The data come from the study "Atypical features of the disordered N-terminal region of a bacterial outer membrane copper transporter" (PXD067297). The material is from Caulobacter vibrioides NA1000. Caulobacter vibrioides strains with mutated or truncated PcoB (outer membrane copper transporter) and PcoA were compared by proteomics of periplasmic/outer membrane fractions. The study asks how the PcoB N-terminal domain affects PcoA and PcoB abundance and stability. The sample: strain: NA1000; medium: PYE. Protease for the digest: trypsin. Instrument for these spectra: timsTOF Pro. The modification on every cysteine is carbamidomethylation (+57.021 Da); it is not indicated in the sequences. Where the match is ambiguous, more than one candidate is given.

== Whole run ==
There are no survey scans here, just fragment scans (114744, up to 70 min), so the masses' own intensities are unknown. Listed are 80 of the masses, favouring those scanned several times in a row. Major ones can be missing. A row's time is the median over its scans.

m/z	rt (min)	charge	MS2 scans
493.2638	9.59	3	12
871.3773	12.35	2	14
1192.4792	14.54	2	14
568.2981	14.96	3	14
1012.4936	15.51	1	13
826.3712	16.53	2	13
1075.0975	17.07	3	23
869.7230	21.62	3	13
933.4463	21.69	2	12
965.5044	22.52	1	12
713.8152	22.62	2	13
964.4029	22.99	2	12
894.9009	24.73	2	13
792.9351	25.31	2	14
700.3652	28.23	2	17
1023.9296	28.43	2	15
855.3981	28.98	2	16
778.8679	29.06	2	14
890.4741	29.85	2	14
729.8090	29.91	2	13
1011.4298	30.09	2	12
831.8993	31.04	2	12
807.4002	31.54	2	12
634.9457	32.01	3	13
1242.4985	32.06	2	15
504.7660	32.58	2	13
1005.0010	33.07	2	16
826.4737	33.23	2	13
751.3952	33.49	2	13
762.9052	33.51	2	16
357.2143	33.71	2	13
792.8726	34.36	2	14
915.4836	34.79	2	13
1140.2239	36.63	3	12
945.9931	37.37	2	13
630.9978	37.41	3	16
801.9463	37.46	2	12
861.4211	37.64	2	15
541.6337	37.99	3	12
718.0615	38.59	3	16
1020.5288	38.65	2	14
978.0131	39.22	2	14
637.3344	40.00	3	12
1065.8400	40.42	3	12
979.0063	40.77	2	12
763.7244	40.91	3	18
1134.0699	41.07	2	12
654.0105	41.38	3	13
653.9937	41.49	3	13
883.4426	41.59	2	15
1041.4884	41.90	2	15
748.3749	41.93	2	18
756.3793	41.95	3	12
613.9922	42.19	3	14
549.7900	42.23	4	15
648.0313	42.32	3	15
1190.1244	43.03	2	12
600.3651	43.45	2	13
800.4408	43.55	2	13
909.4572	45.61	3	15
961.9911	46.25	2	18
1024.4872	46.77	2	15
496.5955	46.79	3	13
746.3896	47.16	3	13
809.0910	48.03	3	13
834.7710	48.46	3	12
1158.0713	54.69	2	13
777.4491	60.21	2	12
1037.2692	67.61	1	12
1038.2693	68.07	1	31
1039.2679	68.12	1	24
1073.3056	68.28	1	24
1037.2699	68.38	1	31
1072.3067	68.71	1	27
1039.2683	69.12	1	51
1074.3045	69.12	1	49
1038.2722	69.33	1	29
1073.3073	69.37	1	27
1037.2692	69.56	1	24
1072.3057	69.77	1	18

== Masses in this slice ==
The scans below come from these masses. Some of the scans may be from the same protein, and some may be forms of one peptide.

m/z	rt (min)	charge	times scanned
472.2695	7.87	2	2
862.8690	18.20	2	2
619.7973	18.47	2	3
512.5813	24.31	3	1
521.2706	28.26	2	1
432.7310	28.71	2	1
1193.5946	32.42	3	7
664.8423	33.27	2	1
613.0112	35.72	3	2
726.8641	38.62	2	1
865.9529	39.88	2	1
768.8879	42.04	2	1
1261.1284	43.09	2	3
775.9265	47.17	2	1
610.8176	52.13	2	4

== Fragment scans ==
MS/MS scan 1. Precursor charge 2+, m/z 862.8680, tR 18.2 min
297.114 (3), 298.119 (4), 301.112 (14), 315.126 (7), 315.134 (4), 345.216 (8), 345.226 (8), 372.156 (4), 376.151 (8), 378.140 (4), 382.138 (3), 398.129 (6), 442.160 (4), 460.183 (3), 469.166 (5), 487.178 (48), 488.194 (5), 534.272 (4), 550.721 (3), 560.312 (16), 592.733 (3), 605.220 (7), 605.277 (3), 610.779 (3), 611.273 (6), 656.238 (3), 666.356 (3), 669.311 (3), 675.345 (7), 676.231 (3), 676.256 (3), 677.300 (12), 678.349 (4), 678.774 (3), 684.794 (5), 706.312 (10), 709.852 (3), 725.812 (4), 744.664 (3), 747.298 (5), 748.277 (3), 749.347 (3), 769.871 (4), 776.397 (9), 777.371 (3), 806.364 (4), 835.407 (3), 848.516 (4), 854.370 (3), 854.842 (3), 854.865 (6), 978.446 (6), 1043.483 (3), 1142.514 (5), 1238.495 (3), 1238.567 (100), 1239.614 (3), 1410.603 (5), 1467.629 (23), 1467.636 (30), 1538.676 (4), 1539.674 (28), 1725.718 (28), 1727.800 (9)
Possible sequences:
1) DAAGGDPYDSTDSQAVR	almost certain
Annotated peaks: 297.114 b4-H2O+; 315.134 b4+; 345.226 y3+; 372.156 b5+; 376.151 internal DPY; 469.166 b6-H2O+; 487.178 b6+; 560.312 y5+; 610.779 y11-H2O++; 611.273 y11-NH3++; 675.345 y6+; 677.300 y12++; 725.812 y14-NH3++; 747.298 b8+; 776.397 y7+; 854.370 parent-NH3++; 854.865 parent-NH3++ isotope; 978.446 y9+; 1238.567 y11+; 1410.603 y13+; 1467.636 y14+; 1538.676 y15+

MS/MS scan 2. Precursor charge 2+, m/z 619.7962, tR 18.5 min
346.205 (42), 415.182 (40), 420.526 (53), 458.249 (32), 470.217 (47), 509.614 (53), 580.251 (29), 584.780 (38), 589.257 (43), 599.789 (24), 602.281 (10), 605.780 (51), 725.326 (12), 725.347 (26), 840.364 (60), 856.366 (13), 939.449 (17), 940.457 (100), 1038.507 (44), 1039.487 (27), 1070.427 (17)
Possible sequences:
1) AEVVDSYEAGAK	highly likely
Annotated peaks: 346.205 y4+; 470.217 y9++; 725.347 y7+; 840.364 y8+; 939.449 y9+; 1038.507 y10+

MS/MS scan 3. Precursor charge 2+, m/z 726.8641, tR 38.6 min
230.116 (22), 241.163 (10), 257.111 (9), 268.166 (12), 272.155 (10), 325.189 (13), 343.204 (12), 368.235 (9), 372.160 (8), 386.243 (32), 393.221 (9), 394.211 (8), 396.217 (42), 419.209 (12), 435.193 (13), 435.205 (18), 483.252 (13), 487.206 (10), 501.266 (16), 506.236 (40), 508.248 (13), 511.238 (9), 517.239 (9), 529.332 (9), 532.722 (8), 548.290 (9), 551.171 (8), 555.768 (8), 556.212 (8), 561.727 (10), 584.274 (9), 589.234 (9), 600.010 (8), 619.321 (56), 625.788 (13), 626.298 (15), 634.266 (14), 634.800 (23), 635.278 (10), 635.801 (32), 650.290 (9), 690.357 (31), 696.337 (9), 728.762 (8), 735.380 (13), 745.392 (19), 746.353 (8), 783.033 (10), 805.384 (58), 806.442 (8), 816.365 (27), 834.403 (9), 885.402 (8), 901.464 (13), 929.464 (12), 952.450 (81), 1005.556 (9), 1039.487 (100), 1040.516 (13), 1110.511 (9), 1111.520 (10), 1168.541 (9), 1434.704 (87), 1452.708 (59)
Possible sequences:
1) LATGASFDALAMER	almost certain
Annotated peaks: 268.166 b3-H2O+; 325.189 b4-H2O+; 343.204 b4+; 396.217 b5-H2O+; 435.205 y3+; 483.252 b6-H2O+; 501.266 b6+; 506.236 y4+; 511.238 y9-H2O++; 555.768 y10++; 584.274 y11++; 619.321 y5+; 625.788 y12-H2O++; 634.800 y12++; 690.357 y6+; 805.384 y7+; 834.403 b9+; 929.464 b10-H2O+; 952.450 y8+; 1039.487 y9+; 1110.511 y10+; 1111.520 y10+ isotope; 1452.708 parent+

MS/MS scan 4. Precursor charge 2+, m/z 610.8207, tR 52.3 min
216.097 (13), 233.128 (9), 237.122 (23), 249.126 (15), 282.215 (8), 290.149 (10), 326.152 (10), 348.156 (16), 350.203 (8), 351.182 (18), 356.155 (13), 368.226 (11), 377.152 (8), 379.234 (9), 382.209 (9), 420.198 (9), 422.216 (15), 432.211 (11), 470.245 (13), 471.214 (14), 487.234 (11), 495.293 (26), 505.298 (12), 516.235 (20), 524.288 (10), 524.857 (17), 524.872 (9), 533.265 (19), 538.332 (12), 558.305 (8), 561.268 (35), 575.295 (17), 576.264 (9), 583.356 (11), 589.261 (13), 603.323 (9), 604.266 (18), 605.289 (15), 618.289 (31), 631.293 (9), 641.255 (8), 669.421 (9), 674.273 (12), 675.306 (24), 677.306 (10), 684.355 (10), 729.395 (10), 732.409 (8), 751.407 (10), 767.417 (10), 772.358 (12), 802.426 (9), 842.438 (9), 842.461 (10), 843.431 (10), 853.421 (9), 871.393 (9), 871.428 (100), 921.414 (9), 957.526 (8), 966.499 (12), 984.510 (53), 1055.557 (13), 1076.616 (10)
Possible sequences:
1) AAFEAAGGPVLAF	almost certain
Annotated peaks: 237.122 y2+; 290.149 b3+; 348.156 internal AFE; 350.203 y3+; 561.268 b6+; 618.289 b7+; 675.306 b8+; 772.358 b9+; 843.431 a10+; 853.421 b10-H2O+; 871.428 b10+; 966.499 b11-H2O+; 984.510 b11+; 1055.557 b12+

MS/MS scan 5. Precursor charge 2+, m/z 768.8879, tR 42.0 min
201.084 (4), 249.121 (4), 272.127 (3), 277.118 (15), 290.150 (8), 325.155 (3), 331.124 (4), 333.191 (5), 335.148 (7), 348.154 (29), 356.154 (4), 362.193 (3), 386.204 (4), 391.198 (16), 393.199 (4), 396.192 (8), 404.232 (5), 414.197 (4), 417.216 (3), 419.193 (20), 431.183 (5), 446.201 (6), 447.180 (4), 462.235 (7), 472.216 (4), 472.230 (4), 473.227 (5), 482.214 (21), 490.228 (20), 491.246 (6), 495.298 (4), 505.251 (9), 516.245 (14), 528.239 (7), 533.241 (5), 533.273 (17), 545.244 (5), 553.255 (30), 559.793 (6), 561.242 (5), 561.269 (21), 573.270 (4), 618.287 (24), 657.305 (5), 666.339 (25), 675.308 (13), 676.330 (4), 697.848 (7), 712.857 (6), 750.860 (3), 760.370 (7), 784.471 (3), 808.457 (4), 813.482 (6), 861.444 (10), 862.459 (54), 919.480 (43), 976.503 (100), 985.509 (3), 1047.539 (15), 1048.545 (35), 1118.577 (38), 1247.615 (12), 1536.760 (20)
Against scan 4, this peptide measures about 316.13 Da heavier. The peaks in common include scan 4's b3+, b6+, b7+ and b8+. Moved by the same mass: scan 4's y2+ to 553.255 (y4+ here), y3+ to 666.339 (y5+ here).
Possible sequences:
1) AAFEAAGGPVLAFCR	almost certain
Annotated peaks: 249.121 internal FE-CO; 277.118 internal FE; 290.150 b3+; 335.148 y2+; 348.154 internal AFE; 391.198 a4+; 419.193 b4+; 462.235 a5+; 472.216 b5-H2O+; 482.214 y3+; 490.228 b5+; 533.273 a6+; 553.255 y4+; 559.793 y11++; 561.269 b6+; 618.287 b7+; 666.339 y5+; 675.308 b8+; 697.848 y13++; 760.370 parent-NH3++; 862.459 y7+; 919.480 y8+; 976.503 y9+; 1047.539 y10+; 1118.577 y11+; 1247.615 y12+; 1536.760 parent+

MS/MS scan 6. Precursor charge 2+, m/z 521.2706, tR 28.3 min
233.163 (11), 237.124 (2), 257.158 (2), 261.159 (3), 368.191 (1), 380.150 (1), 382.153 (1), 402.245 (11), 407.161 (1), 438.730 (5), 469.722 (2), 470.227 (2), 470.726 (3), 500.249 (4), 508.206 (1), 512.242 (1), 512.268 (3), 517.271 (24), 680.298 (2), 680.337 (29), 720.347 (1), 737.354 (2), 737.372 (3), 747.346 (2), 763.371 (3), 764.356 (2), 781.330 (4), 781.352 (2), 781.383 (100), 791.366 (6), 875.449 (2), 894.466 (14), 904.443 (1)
Possible sequences:
1) FLTYDQVR	almost certain
Annotated peaks: 233.163 a2+; 257.158 y2-NH3+; 261.159 b2+; 402.245 y3+; 438.730 y7-H2O++; 500.249 y4-NH3+; 508.206 internal TYDQ; 512.268 parent-H2O++; 517.271 y4+; 680.337 y5+; 763.371 y6-H2O+; 764.356 y6-NH3+; 781.383 y6+; 894.466 y7+

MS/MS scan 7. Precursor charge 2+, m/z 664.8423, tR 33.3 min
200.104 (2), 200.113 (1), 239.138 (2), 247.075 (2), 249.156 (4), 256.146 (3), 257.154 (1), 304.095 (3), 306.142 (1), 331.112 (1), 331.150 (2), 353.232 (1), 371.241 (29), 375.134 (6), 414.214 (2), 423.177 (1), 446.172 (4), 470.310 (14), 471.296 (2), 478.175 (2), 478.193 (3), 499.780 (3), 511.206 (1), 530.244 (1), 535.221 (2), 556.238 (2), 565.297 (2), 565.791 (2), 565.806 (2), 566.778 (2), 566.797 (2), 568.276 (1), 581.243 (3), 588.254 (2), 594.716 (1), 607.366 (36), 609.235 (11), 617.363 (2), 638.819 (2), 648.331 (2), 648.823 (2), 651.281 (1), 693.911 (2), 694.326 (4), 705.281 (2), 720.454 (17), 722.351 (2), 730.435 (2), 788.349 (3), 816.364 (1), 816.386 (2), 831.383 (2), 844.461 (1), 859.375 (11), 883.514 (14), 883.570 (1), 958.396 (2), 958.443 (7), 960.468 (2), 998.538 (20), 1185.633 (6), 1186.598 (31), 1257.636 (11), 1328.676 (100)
Possible sequences:
1) AAGMDYLHVPVR	almost certain
Annotated peaks: 200.104 b3+; 247.075 internal MD; 304.095 internal GMD; 331.150 b4+; 353.232 y3-H2O+; 371.241 y3+; 375.134 internal AGMD; 414.214 internal YLH; 446.172 b5+; 470.310 y4+; 499.780 y8++; 565.297 y9++; 581.243 a6+; 607.366 y5+; 609.235 b6+; 720.454 y6+; 831.383 a8+; 859.375 b8+; 883.514 y7+; 958.443 b9+; 998.538 y8+; 1186.598 y10+; 1257.636 y11+; 1328.676 parent+

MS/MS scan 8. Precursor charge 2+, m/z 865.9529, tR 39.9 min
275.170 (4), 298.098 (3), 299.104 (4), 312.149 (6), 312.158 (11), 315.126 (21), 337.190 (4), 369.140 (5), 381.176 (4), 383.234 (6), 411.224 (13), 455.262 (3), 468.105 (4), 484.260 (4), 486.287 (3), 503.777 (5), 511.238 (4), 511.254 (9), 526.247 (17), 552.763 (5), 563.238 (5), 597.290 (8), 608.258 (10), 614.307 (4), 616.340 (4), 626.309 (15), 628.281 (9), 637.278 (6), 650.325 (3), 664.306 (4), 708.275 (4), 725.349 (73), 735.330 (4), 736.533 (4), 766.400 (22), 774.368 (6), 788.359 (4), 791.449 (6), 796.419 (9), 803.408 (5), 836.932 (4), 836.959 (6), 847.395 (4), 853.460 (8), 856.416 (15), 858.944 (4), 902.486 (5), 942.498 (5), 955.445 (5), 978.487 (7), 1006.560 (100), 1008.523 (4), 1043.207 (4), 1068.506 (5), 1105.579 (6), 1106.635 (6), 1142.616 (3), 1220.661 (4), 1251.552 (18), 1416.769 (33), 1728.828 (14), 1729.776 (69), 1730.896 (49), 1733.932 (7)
Possible sequences:
1) AQDPVDVPIAVTAYSGK	highly likely
Annotated peaks: 298.098 b3-NH3+; 315.126 b3+; 411.224 internal PVDV; 455.262 y9++; 503.777 y10++; 511.254 b5+; 608.258 b6-H2O+; 626.309 y6+; 725.349 b7+; 766.400 y15++; 796.419 y8+; 1006.560 y10+; 1105.579 b11+; 1220.661 y12+; 1416.769 y14+; 1730.896 parent+

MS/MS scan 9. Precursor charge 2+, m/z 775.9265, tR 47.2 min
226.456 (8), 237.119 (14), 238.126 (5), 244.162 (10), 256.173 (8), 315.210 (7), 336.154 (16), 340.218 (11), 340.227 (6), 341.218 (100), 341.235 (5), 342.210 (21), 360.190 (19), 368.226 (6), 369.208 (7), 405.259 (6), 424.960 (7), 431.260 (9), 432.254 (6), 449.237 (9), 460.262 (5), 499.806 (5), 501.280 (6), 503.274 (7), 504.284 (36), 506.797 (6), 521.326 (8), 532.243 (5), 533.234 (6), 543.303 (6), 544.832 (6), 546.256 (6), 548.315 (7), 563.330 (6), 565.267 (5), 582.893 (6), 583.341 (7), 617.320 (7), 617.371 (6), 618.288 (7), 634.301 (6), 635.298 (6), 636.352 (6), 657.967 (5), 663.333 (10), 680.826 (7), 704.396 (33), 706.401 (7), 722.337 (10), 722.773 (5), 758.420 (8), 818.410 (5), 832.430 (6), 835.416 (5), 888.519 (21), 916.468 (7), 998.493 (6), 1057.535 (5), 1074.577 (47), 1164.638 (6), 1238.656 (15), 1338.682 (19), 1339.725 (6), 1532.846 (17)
Possible sequences:
1) VLTYADLASLYPPK	almost certain
Annotated peaks: 244.162 y2+; 336.154 internal TYA; 341.218 y3+; 449.237 internal LTYA; 504.284 y4+; 548.315 b5+; 617.371 y5+; 663.333 b6+; 704.396 y6+; 758.420 b7-H2O+; 888.519 y8+; 916.468 b9-H2O+; 1074.577 y10+; 1338.682 y12+

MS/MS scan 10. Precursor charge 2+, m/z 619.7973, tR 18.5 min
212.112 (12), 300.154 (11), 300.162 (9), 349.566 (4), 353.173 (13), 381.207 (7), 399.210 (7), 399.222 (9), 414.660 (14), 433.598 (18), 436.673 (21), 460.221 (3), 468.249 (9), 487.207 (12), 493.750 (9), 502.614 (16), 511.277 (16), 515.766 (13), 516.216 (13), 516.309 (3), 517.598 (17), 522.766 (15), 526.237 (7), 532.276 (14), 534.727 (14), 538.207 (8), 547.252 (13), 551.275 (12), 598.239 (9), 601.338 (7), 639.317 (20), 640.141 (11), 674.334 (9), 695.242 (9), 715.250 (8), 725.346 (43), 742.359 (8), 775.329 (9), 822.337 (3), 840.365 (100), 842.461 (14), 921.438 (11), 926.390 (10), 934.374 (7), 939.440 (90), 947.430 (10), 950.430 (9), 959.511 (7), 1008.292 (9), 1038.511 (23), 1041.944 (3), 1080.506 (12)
The same precursor as scan 2 and at about the same time. Recurring here: that scan's y7+, y8+, y9+ and y10+.
Possible sequences:
1) AEVVDSYEAGAK	highly likely
Annotated peaks: 300.154 b3+; 381.207 b4-H2O+; 399.222 b4+; 725.346 y7+; 840.365 y8+; 921.438 y9-H2O+; 939.440 y9+; 1038.511 y10+

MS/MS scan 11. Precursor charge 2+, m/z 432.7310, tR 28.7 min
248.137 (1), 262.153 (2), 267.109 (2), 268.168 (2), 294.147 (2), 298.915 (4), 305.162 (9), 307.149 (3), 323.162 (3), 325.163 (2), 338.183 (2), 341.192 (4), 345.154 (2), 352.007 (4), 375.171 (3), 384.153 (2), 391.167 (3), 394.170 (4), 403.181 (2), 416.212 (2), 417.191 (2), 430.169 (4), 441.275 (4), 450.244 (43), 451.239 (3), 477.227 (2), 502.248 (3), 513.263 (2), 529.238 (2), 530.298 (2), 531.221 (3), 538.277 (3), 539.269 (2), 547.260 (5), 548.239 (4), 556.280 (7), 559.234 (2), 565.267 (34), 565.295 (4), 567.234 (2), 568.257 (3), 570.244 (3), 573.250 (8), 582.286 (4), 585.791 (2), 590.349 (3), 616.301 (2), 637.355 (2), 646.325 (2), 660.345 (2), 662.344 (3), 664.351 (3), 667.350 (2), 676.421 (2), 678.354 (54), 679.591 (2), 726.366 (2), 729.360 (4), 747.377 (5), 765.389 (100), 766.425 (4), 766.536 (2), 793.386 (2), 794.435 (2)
Possible sequences: unknown

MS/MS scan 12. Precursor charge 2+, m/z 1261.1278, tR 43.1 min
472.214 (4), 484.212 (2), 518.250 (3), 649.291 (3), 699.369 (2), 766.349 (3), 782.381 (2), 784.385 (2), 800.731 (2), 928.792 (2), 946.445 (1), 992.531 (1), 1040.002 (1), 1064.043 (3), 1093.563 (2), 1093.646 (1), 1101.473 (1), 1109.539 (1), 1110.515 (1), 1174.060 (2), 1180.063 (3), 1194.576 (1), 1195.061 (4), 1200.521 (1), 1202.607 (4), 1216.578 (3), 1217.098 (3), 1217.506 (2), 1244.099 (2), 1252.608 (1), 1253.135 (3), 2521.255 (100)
Possible sequences:
1) AQSNAPNVPLTPGVQTISPMPMDR	highly likely
Annotated peaks: 472.214 b5+; 649.291 y5+; 782.381 b8+; 946.445 y8+; 992.531 b10+; 1093.563 b11+; 1109.539 y21-NH3++; 1217.098 y23-NH3++; 1252.608 parent-NH3++; 2521.255 parent+

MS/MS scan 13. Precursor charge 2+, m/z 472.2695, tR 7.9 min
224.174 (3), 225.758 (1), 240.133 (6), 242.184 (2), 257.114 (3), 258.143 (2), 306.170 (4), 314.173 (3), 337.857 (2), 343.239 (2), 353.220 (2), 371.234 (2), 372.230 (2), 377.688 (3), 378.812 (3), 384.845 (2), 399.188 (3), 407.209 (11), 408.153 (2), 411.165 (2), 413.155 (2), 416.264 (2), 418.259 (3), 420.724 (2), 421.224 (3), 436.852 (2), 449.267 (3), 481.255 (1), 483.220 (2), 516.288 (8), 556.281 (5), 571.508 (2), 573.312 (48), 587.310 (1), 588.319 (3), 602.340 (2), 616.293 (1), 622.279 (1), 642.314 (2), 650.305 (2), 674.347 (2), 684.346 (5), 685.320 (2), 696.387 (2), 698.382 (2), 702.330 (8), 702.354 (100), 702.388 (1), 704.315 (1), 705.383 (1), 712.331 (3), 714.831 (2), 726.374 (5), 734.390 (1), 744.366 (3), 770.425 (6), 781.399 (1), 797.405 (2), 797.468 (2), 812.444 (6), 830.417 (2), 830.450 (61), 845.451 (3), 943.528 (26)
Possible sequences:
1) LKEGQNVR	almost certain
Annotated peaks: 224.174 b2-H2O+; 240.133 internal KE-H2O; 242.184 b2+; 258.143 internal KE; 343.239 a3+; 353.220 b3-H2O+; 371.234 b3+; 407.209 y7-NH3++; 516.288 y4+; 556.281 y5-NH3+; 573.312 y5+; 684.346 y6-H2O+; 685.320 y6-NH3+; 702.354 y6+; 812.444 y7-H2O+; 830.450 y7+; 943.528 parent+

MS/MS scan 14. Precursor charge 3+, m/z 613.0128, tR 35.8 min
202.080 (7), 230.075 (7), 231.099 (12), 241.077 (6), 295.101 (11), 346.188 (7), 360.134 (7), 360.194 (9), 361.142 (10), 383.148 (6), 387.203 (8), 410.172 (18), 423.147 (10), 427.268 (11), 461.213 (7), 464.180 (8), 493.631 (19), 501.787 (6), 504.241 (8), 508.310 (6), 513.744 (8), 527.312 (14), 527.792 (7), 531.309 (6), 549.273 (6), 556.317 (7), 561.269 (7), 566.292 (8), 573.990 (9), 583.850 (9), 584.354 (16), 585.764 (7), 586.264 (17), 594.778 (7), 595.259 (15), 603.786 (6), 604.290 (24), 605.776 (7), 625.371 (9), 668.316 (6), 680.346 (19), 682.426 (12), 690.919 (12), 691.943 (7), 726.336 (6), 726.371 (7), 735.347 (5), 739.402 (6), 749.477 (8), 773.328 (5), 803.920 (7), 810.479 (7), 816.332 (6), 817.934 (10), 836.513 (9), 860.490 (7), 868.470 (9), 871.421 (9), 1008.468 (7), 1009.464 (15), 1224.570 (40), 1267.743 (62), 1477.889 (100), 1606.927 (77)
Possible sequences:
1) TEEPITLEAARPQIIR	highly likely
Annotated peaks: 231.099 b2+; 360.134 b3+; 427.268 y7++; 527.312 y9++; 583.850 y10++; 625.371 y11-H2O++; 690.919 y12++; 836.513 y7-NH3+; 1267.743 y11+; 1477.889 y13+; 1606.927 y14+

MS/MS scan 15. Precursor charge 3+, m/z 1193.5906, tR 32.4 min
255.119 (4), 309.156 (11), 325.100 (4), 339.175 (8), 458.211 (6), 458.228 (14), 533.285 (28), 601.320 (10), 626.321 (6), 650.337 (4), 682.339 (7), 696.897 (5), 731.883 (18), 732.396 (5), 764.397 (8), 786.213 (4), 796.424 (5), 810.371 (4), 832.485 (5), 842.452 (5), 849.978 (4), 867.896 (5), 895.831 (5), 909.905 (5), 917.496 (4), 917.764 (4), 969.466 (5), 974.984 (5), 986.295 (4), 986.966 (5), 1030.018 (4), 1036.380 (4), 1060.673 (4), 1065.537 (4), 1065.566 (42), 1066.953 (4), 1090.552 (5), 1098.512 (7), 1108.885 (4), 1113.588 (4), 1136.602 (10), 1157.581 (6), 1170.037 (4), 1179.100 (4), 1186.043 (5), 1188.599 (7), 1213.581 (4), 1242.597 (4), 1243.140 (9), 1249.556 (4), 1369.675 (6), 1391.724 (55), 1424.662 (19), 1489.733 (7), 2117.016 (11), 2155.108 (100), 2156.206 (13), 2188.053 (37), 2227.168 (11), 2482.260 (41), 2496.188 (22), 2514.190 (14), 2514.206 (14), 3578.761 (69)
Possible sequences:
1) SQELPAGSAQEPASAPPELQGAAPASAPPAAQPAQSAK	highly likely
Annotated peaks: 458.228 b4+; 533.285 y11++; 601.320 y6+; 626.321 b6+; 731.883 y16++; 969.466 b10+; 1065.566 y11+; 1098.512 b11+; 1113.588 y24++; 1136.602 y12+; 1249.556 b13-NH3+; 1369.675 y29++; 1391.724 y15+; 1424.662 b15+; 2117.016 b22+; 2155.108 y23+; 2188.053 b23+; 2496.188 b27-H2O+; 2514.206 b27+; 3578.761 parent+

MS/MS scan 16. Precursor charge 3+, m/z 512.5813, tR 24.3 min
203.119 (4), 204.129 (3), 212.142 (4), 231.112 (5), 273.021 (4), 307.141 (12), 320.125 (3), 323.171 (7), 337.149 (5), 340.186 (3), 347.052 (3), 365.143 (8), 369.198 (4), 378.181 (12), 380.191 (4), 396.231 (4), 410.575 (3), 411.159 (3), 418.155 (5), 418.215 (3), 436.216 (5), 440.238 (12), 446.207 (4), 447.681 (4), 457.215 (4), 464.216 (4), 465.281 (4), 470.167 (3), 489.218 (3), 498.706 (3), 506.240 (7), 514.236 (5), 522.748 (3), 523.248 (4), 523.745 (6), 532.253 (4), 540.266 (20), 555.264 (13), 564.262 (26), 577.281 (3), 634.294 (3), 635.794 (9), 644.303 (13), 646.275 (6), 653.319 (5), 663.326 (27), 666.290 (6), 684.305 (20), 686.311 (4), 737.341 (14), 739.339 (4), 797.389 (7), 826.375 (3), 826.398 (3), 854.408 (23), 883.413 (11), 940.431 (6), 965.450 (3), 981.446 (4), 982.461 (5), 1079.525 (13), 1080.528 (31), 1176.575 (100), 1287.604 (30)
Possible sequences:
1) MVEPPQGLEDAGHR	almost certain
Annotated peaks: 203.119 a2+; 231.112 b2+; 323.171 internal PPQ; 369.198 y3+; 380.191 internal PPQG; 440.238 y4+; 457.215 b4+; 540.266 y10++; 555.264 y5+; 644.303 y12-H2O++; 653.319 y12++; 666.290 y6-H2O+; 684.305 y6+; 739.339 b7+; 797.389 y7+; 854.408 y8+; 965.450 y9-NH3+; 982.461 y9+; 1079.525 y10+; 1176.575 y11+; 1287.604 y12-H2O+

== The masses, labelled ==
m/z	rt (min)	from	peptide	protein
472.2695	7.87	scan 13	LKEGQNVR	Multicopper oxidase PcoA (A0A0H3C598)
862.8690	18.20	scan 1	DAAGGDPYDSTDSQAVR	TonB-dependent receptor (A0A0H3C5I6)
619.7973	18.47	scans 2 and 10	AEVVDSYEAGAK	TonB-dependent receptor (A0A0H3C5I6)
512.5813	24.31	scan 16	MVEPPQGLEDAGHR	Multicopper oxidase PcoA (A0A0H3C598)
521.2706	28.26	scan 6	FLTYDQVR	Parvulin-like PPIase (A0A0H3CAX1)
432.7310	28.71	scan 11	unknown	-
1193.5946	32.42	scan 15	SQELPAGSAQEPASAPPELQGAAPASAPPAAQPAQSAK	Parvulin-like PPIase (A0A0H3CAX1)
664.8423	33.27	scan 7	AAGMDYLHVPVR	Phosphatase (A0A0H3C6T6)
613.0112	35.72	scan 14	TEEPITLEAARPQIIR	Parvulin-like PPIase (A0A0H3CAX1)
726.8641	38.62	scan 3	LATGASFDALAMER	Parvulin-like PPIase (A0A0H3CAX1)
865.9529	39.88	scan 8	AQDPVDVPIAVTAYSGK	TonB-dependent receptor (A0A0H3C5I6)
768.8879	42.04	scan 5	AAFEAAGGPVLAFCR	Phosphatase (A0A0H3C6T6)
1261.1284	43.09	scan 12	AQSNAPNVPLTPGVQTISPMPMDR	Multicopper oxidase PcoA (A0A0H3C598)
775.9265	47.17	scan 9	VLTYADLASLYPPK	Multicopper oxidase PcoA (A0A0H3C598)
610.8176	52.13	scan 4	AAFEAAGGPVLAF	Phosphatase (A0A0H3C6T6)

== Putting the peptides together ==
- Scans 1, 2, 8 and 10: 3 peptides of TonB-dependent receptor (CCNA_00486, A0A0H3C5I6). These scans cover residues 52-68, 220-236 and 612-623 of its 829 residues.
- Scans 3, 6, 14 and 15: 4 peptides of Parvulin-like PPIase (CCNA_03163, A0A0H3CAX1). These scans cover residues 173-186, 243-266 and 285-322 of its 323 residues.
- Scans 4, 5 and 7: 3 peptides of Phosphatase (CCNA_00973, A0A0H3C6T6). These scans cover residues 57-68 and 81-95 of its 135 residues.
- Scans 9, 12, 13 and 16: 4 peptides of Multicopper oxidase PcoA (CCNA_01015, A0A0H3C598). These scans cover residues 76-83 and 382-433 of its 561 residues.